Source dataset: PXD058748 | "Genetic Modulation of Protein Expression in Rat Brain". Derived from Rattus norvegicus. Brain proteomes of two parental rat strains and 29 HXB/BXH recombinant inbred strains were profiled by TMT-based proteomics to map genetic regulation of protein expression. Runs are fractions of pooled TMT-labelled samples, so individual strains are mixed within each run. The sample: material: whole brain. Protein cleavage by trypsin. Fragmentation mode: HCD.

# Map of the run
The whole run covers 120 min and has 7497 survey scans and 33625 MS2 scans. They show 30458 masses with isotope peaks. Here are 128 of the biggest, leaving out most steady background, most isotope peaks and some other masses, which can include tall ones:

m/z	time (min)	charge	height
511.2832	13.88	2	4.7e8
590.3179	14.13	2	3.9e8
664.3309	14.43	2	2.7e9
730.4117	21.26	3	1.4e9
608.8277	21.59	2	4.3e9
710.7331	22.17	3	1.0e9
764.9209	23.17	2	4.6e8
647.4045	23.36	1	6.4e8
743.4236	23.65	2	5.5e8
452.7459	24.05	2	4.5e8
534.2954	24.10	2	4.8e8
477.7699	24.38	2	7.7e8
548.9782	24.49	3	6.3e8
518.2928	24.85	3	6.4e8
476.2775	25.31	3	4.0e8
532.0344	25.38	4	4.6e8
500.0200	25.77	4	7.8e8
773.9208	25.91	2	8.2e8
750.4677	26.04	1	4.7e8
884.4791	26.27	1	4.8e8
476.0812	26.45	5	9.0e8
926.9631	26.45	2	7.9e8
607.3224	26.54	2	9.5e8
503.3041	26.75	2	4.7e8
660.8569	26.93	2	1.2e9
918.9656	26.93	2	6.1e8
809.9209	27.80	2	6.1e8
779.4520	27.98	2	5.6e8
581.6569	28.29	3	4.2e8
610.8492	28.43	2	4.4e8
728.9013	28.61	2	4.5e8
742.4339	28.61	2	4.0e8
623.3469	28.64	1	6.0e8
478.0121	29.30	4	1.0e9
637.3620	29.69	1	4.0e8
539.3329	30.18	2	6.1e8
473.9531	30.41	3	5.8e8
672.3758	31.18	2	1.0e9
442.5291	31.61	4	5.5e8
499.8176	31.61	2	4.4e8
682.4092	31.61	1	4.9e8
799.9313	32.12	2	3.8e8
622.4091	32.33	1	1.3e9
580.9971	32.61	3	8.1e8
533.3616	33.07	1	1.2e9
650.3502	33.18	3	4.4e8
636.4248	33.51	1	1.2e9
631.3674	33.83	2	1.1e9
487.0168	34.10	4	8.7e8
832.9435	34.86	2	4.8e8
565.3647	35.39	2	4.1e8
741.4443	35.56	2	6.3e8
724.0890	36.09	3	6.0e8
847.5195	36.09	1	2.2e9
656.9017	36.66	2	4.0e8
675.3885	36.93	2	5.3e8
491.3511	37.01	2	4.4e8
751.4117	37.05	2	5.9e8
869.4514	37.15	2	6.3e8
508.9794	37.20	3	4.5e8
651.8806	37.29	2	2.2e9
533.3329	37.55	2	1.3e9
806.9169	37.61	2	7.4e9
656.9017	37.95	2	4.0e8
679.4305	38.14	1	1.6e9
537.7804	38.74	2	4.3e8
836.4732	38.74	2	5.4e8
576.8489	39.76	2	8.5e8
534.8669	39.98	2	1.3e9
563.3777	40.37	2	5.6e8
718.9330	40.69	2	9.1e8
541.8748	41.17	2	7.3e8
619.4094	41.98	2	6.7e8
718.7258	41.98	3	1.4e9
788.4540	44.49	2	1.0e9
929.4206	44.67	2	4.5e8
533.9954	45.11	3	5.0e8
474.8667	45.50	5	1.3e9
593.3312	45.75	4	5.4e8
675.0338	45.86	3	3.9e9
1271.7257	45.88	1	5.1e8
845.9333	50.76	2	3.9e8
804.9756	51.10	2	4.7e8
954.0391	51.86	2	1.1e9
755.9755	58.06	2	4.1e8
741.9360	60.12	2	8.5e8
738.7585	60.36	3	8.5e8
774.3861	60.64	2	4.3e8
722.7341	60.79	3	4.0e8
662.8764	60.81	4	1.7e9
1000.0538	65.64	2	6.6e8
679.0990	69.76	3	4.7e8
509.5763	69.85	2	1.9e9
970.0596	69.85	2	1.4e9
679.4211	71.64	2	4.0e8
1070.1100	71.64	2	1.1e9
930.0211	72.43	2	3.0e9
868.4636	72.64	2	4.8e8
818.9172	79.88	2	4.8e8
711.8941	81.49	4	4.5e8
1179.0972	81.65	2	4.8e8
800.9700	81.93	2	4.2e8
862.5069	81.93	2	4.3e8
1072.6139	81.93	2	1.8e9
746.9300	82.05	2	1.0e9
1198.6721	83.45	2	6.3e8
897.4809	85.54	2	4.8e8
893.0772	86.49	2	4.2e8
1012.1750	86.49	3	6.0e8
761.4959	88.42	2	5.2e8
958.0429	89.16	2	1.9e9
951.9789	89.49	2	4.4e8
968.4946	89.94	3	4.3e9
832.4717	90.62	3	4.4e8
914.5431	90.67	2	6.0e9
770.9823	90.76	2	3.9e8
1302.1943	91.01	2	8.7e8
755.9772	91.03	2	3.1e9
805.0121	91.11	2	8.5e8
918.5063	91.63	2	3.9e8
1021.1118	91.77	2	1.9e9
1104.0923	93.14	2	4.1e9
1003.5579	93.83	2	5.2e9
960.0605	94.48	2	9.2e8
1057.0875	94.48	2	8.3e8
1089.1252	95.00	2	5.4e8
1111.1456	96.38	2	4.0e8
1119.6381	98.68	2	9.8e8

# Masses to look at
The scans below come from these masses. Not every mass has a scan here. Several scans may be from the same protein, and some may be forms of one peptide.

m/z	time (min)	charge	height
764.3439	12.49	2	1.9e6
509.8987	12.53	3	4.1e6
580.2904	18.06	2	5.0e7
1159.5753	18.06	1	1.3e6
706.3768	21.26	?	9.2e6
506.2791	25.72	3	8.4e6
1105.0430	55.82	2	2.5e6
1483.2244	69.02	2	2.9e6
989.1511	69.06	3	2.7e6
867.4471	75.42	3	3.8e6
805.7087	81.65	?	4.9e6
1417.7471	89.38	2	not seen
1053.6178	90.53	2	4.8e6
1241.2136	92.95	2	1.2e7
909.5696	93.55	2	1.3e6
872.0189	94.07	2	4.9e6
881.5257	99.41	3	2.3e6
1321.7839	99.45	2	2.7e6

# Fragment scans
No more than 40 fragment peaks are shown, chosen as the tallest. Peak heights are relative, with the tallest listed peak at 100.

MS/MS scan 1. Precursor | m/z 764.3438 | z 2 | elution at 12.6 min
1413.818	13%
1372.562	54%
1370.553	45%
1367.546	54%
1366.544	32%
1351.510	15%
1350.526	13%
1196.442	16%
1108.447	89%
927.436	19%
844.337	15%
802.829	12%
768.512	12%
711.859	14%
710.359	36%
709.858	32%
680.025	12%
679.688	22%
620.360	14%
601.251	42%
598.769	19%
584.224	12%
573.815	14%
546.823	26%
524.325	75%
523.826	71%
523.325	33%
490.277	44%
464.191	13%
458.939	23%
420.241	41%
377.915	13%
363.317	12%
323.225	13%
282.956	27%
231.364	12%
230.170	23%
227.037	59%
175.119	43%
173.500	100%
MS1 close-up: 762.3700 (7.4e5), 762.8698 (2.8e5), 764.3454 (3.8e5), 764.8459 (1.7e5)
Best candidate: [+304.2071]-DYTGGEHC[+57.0215]ER
Confidence: very high, 99%
Other contenders: none
Fragment matches: y1 175.12 | b1 420.24 | y3 464.19 | y4-NH3 584.22 | y4 601.25 | y7 844.34 | b6 927.44 | y9 1108.45

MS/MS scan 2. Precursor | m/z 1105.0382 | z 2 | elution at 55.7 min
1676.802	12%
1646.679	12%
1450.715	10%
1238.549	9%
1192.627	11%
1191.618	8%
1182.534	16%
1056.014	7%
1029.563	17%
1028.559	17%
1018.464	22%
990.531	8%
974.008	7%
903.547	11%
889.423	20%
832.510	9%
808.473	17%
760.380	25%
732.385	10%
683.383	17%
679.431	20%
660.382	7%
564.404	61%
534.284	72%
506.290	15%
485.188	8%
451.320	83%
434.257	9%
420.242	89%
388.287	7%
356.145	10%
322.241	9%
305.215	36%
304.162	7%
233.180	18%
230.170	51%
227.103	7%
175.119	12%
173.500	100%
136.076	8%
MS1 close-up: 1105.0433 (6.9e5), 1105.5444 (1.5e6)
Best candidate: [+304.2071]-DNPEEEYGYEDLK[+304.2071]
Confidence: very high, 99%
Other contenders: none
Fragment matches: imm Y 136.08 | internal-PE 227.10 | whole tag 305.22 | internal-PEE 356.15 | b1 420.24 | y1 451.32 | internal-PEEE 485.19 | a2 506.29 | b2 534.28 | y2 564.40 | y3 679.43 | a4 732.39 | b4 760.38 | y4 808.47 | b5 889.42 | b6 1018.46 | y6 1028.56 | y6 isotope 1029.56 | y7 1191.62 | y7 isotope 1192.63 | b8 1238.55

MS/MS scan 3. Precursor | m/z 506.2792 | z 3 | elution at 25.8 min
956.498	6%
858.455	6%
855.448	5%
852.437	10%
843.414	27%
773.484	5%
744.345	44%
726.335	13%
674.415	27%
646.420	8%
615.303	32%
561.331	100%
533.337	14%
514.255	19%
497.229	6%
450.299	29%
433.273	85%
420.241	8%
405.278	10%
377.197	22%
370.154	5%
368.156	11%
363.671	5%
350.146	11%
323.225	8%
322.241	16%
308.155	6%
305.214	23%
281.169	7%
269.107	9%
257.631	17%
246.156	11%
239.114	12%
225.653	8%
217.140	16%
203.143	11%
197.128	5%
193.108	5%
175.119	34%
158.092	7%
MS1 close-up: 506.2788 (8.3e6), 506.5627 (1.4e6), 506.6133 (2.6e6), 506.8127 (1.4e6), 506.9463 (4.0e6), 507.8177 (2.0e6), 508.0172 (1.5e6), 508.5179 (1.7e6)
Best candidate: [+304.2071]-QQLVETHMAR
Confidence: very high, 99%
Other contenders: none
Fragment matches: y1-NH3 158.09 | y1 175.12 | internal-TH 239.11 | y2 246.16 | y4++ 257.63 | internal-HM 269.11 | whole tag 305.21 | y5++ 308.16 | internal-ETH-H2O 350.15 | y6-H2O++ 363.67 | internal-ETH 368.16 | internal-THM 370.15 | y3 377.20 | a1 405.28 | b1 433.27 | y4-NH3 497.23 | y4 514.26 | a2 533.34 | b2 561.33 | y5 615.30 | a3 646.42 | b3 674.42 | y6-H2O 726.34 | y6 744.35 | b4 773.48 | y7 843.41 | y8 956.50

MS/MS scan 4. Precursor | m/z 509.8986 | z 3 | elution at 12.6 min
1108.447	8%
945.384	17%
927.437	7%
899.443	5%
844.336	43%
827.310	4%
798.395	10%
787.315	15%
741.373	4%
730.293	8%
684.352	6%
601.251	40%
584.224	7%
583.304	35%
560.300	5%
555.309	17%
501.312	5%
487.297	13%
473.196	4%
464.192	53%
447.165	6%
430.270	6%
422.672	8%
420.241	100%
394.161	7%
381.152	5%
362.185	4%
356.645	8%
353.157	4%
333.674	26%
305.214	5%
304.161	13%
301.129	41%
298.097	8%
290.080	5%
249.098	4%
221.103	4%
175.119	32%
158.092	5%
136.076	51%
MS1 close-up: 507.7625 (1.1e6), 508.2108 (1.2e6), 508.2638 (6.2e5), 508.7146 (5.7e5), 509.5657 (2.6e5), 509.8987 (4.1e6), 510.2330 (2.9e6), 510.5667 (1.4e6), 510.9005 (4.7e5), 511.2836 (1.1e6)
The same neutral mass as scan 1, at another charge and at about the same time. Recurring here: scan 1's b1, b6, y1, y3, y4, y7 and y9.
Best candidate: [+304.2071]-DYTGGEHC[+57.0215]ER
Confidence: very high, 99%
Other contenders: none
Fragment matches: imm Y 136.08 | y1-NH3 158.09 | y1 175.12 | internal-C[+57.0215]E 290.08 | internal-HC[+57.0215] 298.10 | y4++ 301.13 | y2 304.16 | whole tag 305.21 | y5-H2O++ 356.65 | internal-GGEH 381.15 | y6++ 394.16 | b1 420.24 | y7++ 422.67 | y3-NH3 447.17 | y3 464.19 | y8++ 473.20 | a2 555.31 | b2 583.30 | y4-NH3 584.22 | y4 601.25 | b3 684.35 | y5 730.29 | b4 741.37 | y6 787.32 | b5 798.40 | y7-NH3 827.31 | y7 844.34 | a6 899.44 | b6 927.44 | y8 945.38 | y9 1108.45

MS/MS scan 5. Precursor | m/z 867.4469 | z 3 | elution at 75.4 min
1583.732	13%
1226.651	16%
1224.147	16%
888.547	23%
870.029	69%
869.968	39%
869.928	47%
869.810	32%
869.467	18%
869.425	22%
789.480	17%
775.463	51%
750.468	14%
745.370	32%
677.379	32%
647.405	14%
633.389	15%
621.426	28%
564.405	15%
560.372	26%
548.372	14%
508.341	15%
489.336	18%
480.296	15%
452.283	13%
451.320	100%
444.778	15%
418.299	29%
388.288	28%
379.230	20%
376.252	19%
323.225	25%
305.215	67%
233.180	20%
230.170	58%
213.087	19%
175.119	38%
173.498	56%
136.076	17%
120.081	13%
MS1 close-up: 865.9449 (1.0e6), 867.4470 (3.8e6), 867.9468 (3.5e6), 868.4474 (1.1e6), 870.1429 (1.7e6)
Best candidate: [+304.2071]-VIEELALDHVFGYRGFDC[+57.0215]R
Confidence: low, 60%
Other contenders: none
Fragment matches: imm F 120.08 | imm Y 136.08 | y1 175.12 | whole tag 305.22 | b4 775.46 | b5 888.55

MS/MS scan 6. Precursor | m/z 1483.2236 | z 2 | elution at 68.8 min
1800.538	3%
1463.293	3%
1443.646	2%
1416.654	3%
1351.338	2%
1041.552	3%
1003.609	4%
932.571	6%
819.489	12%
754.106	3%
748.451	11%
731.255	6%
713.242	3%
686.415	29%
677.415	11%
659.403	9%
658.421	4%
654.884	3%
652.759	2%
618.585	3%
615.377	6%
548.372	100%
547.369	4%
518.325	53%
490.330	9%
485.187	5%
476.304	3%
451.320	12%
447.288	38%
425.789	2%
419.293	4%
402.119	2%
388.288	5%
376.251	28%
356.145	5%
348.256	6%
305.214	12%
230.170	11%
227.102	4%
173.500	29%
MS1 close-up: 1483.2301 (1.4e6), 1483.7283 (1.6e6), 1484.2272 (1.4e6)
Best candidate: [+304.2071]-AAAPAPEEEMDEC[+57.0215]EQALAAEPK[+304.2071]
Confidence: very high, 99%
Other contenders: none
Fragment matches: internal-PE 227.10 | whole tag 305.21 | a1 348.26 | internal-PEE 356.15 | b1 376.25 | a2 419.29 | b2 447.29 | y1 451.32 | internal-PEEE 485.19 | a3 490.33 | b3 518.33 | y2 548.37 | b4 615.38 | a5 658.42 | y3-H2O 659.40 | y3 677.42 | b5 686.42 | internal-PEEEMD 731.26 | y4 748.45 | y5 819.49 | y6 932.57 | y7 1003.61 | b8 1041.55 | b11 1416.65

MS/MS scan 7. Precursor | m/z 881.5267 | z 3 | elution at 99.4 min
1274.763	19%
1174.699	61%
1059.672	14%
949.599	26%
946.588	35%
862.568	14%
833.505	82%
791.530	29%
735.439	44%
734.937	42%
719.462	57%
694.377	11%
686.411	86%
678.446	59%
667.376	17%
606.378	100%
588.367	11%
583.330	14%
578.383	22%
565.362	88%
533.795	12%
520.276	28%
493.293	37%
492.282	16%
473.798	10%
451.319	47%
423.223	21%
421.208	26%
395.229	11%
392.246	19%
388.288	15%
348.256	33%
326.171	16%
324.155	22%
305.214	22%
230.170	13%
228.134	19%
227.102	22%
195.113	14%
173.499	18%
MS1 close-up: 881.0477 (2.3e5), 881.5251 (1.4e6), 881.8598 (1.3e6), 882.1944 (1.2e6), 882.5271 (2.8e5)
Best candidate: [+304.2071]-STIINLLDPPPEVSALINK[+304.2071]
Confidence: very high, 99%
Other contenders: none
Fragment matches: internal-PP 195.11 | internal-PE 227.10 | internal-IN 228.13 | whole tag 305.21 | internal-PPE 324.16 | internal-LDP 326.17 | b1 392.25 | internal-PPPE 421.21 | internal-LDPP 423.22 | y1 451.32 | b2 493.29 | internal-PPPEV 520.28 | y2 565.36 | a3 578.38 | b3-H2O 588.37 | b3 606.38 | y3 678.45 | y10++ 686.41 | b4 719.46 | y11++ 734.94 | y11++ isotope 735.44 | y4 791.53 | b5 833.51 | y5 862.57 | b6 946.59 | y6 949.60 | b7 1059.67 | b8 1174.70 | y9 1274.76

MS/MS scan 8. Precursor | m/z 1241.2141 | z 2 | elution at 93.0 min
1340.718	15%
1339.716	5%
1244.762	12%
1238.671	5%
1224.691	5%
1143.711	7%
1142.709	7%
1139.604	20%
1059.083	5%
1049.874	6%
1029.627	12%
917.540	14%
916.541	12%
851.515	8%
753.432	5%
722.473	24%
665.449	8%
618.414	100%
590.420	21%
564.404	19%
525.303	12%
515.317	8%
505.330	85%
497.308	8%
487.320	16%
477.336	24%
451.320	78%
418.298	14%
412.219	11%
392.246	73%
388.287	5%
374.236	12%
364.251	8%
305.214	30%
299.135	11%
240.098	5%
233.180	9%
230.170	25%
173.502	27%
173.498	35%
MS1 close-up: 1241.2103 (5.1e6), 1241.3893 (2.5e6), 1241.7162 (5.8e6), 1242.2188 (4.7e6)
Best candidate: [+304.2071]-SILPSNLLTVC[+57.0215]QEGTLK[+304.2071]
Confidence: very high, 99%
Other contenders: none
Fragment matches: internal-PSN 299.14 | whole tag 305.21 | a1 364.25 | b1 392.25 | internal-LPSN 412.22 | y1 451.32 | a2 477.34 | b2-H2O 487.32 | b2 505.33 | internal-PSNLL 525.30 | y2 564.40 | a3 590.42 | b3 618.41 | y3 665.45 | y4 722.47 | y5 851.52 | b6 916.54 | b6 isotope 917.54 | b7 1029.63 | y7 1139.60 | b8 1142.71 | b8 isotope 1143.71 | y8 1238.67 | y9 1339.72

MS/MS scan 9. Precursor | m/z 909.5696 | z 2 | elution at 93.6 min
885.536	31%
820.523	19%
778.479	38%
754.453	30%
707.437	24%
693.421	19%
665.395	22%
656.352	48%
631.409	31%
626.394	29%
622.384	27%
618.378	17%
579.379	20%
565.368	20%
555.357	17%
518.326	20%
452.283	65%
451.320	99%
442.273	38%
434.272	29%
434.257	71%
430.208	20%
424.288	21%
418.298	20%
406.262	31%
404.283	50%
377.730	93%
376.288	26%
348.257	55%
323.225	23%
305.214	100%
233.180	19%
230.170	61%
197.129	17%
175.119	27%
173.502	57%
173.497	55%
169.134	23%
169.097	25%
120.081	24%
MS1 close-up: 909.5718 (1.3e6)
Best candidate: [+304.2071]-EPILQILQQK[+304.2071]
Confidence: very high, 99%
Other contenders: none
Fragment matches: whole tag 305.21 | a1 406.26 | b1 434.26 | y1 451.32 | internal-PILQ 452.28 | internal-PILQI 565.37 | y2 579.38 | y3 707.44 | y4 820.52 | b5 885.54

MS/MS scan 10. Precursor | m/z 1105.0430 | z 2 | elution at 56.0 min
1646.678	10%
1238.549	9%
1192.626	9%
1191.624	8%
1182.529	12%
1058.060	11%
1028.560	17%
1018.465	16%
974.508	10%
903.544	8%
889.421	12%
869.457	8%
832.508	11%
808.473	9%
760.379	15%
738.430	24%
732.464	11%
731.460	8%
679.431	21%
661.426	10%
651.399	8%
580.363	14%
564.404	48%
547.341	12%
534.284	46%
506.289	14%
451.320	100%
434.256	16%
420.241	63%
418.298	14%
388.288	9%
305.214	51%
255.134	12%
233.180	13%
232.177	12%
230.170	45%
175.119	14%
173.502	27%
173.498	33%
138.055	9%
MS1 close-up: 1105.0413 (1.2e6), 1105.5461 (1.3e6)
Same precursor as scan 2 and at about the same time. Shared peaks include scan 2's b6, b8, y1, y2, y3, y4, y6 and y7.
Best candidate: [+304.2071]-DNPEEEYGYEDLK[+304.2071]
Confidence: very high, 99%
Other contenders: none
Fragment matches: whole tag 305.21 | b1 420.24 | y1 451.32 | a2 506.29 | b2 534.28 | y2 564.40 | y3-H2O 661.43 | y3 679.43 | b4 760.38 | y4 808.47 | b5 889.42 | b6 1018.47 | y6 1028.56 | y7 1191.62 | y7 isotope 1192.63 | b8 1238.55

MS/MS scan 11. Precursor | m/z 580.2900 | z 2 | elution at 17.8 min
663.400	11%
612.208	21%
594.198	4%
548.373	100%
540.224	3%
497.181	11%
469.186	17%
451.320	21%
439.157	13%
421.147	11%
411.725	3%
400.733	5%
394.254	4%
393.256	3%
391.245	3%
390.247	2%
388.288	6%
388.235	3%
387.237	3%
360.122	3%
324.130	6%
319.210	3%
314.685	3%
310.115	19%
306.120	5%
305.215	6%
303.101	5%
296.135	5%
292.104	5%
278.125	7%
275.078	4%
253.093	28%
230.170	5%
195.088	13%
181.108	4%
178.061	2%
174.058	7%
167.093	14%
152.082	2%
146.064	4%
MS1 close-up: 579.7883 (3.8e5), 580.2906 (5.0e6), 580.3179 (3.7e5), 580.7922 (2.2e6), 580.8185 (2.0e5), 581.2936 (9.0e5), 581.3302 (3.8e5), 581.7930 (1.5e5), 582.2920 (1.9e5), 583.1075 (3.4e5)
Best candidate: [+42.0106]-MEGHDPK[+304.2071]
Confidence: very high, 99%
Other contenders: none
Fragment matches: a1 146.06 | internal-GH-CO 167.09 | b1 174.06 | internal-GH 195.09 | internal-HD 253.09 | b2 303.10 | whole tag 305.22 | internal-EGH-H2O 306.12 | internal-GHD 310.12 | internal-EGH 324.13 | b3 360.12 | y4++ 400.73 | internal-EGHD 439.16 | y1 451.32 | a4 469.19 | b4 497.18 | y2 548.37 | b5-H2O 594.20 | b5 612.21 | y3 663.40

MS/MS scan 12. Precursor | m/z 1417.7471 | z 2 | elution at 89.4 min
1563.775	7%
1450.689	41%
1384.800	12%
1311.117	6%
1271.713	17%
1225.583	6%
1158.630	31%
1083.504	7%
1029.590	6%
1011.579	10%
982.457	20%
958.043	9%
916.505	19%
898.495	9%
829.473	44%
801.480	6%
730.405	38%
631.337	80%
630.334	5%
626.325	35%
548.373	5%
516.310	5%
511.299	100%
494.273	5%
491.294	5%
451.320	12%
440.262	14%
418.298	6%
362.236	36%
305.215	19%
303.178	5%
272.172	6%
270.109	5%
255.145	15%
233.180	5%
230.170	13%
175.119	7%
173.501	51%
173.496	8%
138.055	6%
Best candidate: [+304.2071]-GPGDVVSIEILPGAAATPSGDDAPAPR
Confidence: very high, 99%
Other contenders: none
Fragment matches: y1 175.12 | y2-NH3 255.15 | internal-PGD 270.11 | y2 272.17 | whole tag 305.22 | b1 362.24 | y4 440.26 | y5-NH3 494.27 | y5 511.30 | b3 516.31 | y6 626.33 | b4 631.34 | b5 730.41 | a6 801.48 | b6 829.47 | b7-H2O 898.50 | b7 916.51 | y10 982.46 | b8-H2O 1011.58 | b8 1029.59 | y11 1083.50 | b9 1158.63 | y13 1225.58 | b10 1271.71 | b11 1384.80 | y16 1450.69 | y17 1563.78

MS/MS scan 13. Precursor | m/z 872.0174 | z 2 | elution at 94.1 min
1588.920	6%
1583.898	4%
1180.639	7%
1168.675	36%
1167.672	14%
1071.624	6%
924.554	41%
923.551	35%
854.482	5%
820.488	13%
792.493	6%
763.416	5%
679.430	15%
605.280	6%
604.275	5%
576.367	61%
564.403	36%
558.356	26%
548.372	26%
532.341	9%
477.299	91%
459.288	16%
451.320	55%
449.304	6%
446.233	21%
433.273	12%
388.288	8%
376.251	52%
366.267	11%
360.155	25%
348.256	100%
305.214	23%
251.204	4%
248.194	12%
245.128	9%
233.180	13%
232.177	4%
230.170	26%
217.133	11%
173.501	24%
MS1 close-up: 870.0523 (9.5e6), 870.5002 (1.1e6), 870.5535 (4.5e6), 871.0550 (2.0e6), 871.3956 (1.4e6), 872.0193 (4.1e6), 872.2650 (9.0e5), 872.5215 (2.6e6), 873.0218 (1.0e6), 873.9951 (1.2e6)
Best candidate: [+304.2071]-ATVPFPFDIK[+304.2071]
Confidence: very high, 99%
Other contenders: none
Fragment matches: internal-PF-CO 217.13 | internal-PF 245.13 | whole tag 305.21 | a1 348.26 | internal-PFD 360.16 | b1 376.25 | a2 449.30 | y1 451.32 | b2-H2O 459.29 | b2 477.30 | a3 548.37 | b3-H2O 558.36 | y2 564.40 | b3 576.37 | internal-PFPFD 604.28 | y3 679.43 | a5 792.49 | b5 820.49 | y5 923.55 | y5 isotope 924.55 | y7 1167.67

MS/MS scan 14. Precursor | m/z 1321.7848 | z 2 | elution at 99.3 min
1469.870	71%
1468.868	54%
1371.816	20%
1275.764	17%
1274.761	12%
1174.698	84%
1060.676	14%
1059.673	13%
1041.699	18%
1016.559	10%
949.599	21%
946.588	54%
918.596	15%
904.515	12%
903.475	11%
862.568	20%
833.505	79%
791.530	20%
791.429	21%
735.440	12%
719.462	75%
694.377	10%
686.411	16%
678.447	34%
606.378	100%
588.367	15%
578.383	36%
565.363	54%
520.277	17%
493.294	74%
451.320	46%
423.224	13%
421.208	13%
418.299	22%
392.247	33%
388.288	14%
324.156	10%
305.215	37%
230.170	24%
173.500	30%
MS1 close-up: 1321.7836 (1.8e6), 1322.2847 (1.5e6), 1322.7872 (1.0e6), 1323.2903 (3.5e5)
Same neutral mass as scan 7, in a different charge state and at about the same time. The peaks in common include scan 7's y1, y2, y3, y4, y5, y6, y9 and y10++.
Best candidate: [+304.2071]-STIINLLDPPPEVSALINK[+304.2071]
Confidence: very high, 99%
Other contenders: none
Fragment matches: whole tag 305.22 | internal-PPE 324.16 | b1 392.25 | internal-PPPE 421.21 | internal-LDPP 423.22 | y1 451.32 | b2 493.29 | internal-PPPEV 520.28 | y2 565.36 | a3 578.38 | b3-H2O 588.37 | b3 606.38 | y3 678.45 | y10++ 686.41 | b4 719.46 | y4 791.53 | b5 833.51 | y5 862.57 | a6 918.60 | b6 946.59 | y6 949.60 | b7 1059.67 | b7 isotope 1060.68 | b8 1174.70 | y9 1274.76 | y9 isotope 1275.76 | y10 1371.82 | y11 1468.87 | y11 isotope 1469.87

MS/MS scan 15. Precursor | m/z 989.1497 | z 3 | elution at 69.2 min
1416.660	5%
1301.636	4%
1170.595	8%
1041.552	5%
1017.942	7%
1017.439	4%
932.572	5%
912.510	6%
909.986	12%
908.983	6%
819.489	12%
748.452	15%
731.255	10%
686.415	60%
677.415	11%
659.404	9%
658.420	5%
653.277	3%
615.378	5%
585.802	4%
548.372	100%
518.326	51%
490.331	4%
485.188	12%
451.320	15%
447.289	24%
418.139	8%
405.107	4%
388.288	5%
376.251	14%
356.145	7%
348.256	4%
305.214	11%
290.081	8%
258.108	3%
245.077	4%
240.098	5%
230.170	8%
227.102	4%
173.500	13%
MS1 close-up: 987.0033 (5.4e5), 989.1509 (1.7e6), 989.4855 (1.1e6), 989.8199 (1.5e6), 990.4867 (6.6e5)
Same neutral mass as scan 6, at another charge and at about the same time. Recurring here: scan 6's b8, b11, y1, y2, y3, y4, y5 and y6.
Best candidate: [+304.2071]-AAAPAPEEEMDEC[+57.0215]EQALAAEPK[+304.2071]
Confidence: very high, 99%
Other contenders: none
Fragment matches: internal-PE 227.10 | internal-EQ-H2O 240.10 | internal-DE 245.08 | internal-EQ 258.11 | internal-EC[+57.0215] 290.08 | whole tag 305.21 | a1 348.26 | internal-PEE 356.15 | b1 376.25 | internal-DEC[+57.0215] 405.11 | internal-C[+57.0215]EQ 418.14 | b2 447.29 | y1 451.32 | internal-PEEE 485.19 | a3 490.33 | b3 518.33 | y2 548.37 | b4 615.38 | internal-PAPEEE 653.28 | a5 658.42 | y3-H2O 659.40 | y3 677.42 | b5 686.42 | internal-PEEEMD 731.26 | y4 748.45 | y5 819.49 | b7 912.51 | y6 932.57 | b8 1041.55 | b9 1170.60 | b10 1301.64 | b11 1416.66

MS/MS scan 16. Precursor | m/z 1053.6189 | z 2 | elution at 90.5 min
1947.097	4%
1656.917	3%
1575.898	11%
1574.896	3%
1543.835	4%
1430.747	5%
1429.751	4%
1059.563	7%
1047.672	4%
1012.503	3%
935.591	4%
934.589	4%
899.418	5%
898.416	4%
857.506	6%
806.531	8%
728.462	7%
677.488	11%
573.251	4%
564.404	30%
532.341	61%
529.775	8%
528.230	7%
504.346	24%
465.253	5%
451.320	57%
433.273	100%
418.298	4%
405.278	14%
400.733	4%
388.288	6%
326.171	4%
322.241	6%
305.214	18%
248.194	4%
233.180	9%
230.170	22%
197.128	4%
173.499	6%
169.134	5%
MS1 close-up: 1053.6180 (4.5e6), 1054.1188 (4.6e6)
Best candidate: [+304.2071]-QVPVESDLQEIIK[+304.2071]
Confidence: very high, 99%
Other contenders: none
Fragment matches: internal-VP-CO 169.13 | internal-VP 197.13 | whole tag 305.21 | internal-PVE 326.17 | a1 405.28 | b1 433.27 | y1 451.32 | a2 504.35 | internal-PVESD 528.23 | b2 532.34 | y2 564.40 | y3 677.49 | b4 728.46 | y4 806.53 | b5 857.51 | y5 934.59 | y5 isotope 935.59 | y6 1047.67 | b7 1059.56 | b10 1429.75 | b10 isotope 1430.75 | y11 1574.90

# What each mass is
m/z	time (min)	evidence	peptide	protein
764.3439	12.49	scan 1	[+304.2071]-DYTGGEHC[+57.0215]ER	Lamb2
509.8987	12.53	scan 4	[+304.2071]-DYTGGEHC[+57.0215]ER	Lamb2
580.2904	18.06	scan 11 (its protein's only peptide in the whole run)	[+42.0106]-MEGHDPK[+304.2071]	Heterogeneous nuclear ribonucleoprotein A3-like (A0ABK0LMP4) (rests on one peptide)
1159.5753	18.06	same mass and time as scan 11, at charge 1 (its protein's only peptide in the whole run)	[+42.0106]-MEGHDPK[+304.2071]	Heterogeneous nuclear ribonucleoprotein A3-like (A0ABK0LMP4) (rests on one peptide)
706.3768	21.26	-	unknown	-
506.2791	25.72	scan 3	[+304.2071]-QQLVETHMAR	App
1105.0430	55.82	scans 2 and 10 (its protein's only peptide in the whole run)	[+304.2071]-DNPEEEYGYEDLK[+304.2071]	Hbs1l (rests on one peptide)
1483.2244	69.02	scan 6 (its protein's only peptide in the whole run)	[+304.2071]-AAAPAPEEEMDEC[+57.0215]EQALAAEPK[+304.2071]	Eef1g (rests on one peptide)
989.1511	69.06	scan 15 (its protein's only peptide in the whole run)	[+304.2071]-AAAPAPEEEMDEC[+57.0215]EQALAAEPK[+304.2071]	Eef1g (rests on one peptide)
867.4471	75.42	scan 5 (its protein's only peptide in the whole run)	[+304.2071]-VIEELALDHVFGYRGFDC[+57.0215]R (uncertain)	Eml6, if the peptide is right (rests on one peptide)
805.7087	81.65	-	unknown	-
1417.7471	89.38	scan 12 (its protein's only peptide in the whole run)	[+304.2071]-GPGDVVSIEILPGAAATPSGDDAPAPR	Fmnl1 (rests on one peptide)
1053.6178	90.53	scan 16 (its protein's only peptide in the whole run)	[+304.2071]-QVPVESDLQEIIK[+304.2071]	Stk4 (rests on one peptide)
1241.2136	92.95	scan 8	[+304.2071]-SILPSNLLTVC[+57.0215]QEGTLK[+304.2071]	Pi4ka
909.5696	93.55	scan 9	[+304.2071]-EPILQILQQK[+304.2071]	Pi4ka
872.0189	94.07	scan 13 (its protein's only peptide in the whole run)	[+304.2071]-ATVPFPFDIK[+304.2071]	Lingo1 (rests on one peptide)
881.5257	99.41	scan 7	[+304.2071]-STIINLLDPPPEVSALINK[+304.2071]	Pi4ka
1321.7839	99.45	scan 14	[+304.2071]-STIINLLDPPPEVSALINK[+304.2071]	Pi4ka

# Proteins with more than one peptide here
- Scans 7, 8, 9 and 14: 3 peptides of Phosphatidylinositol 4-kinase alpha (Pi4ka, O08662). These scans cover residues 230-246, 629-638 and 860-878 of its 2096 residues.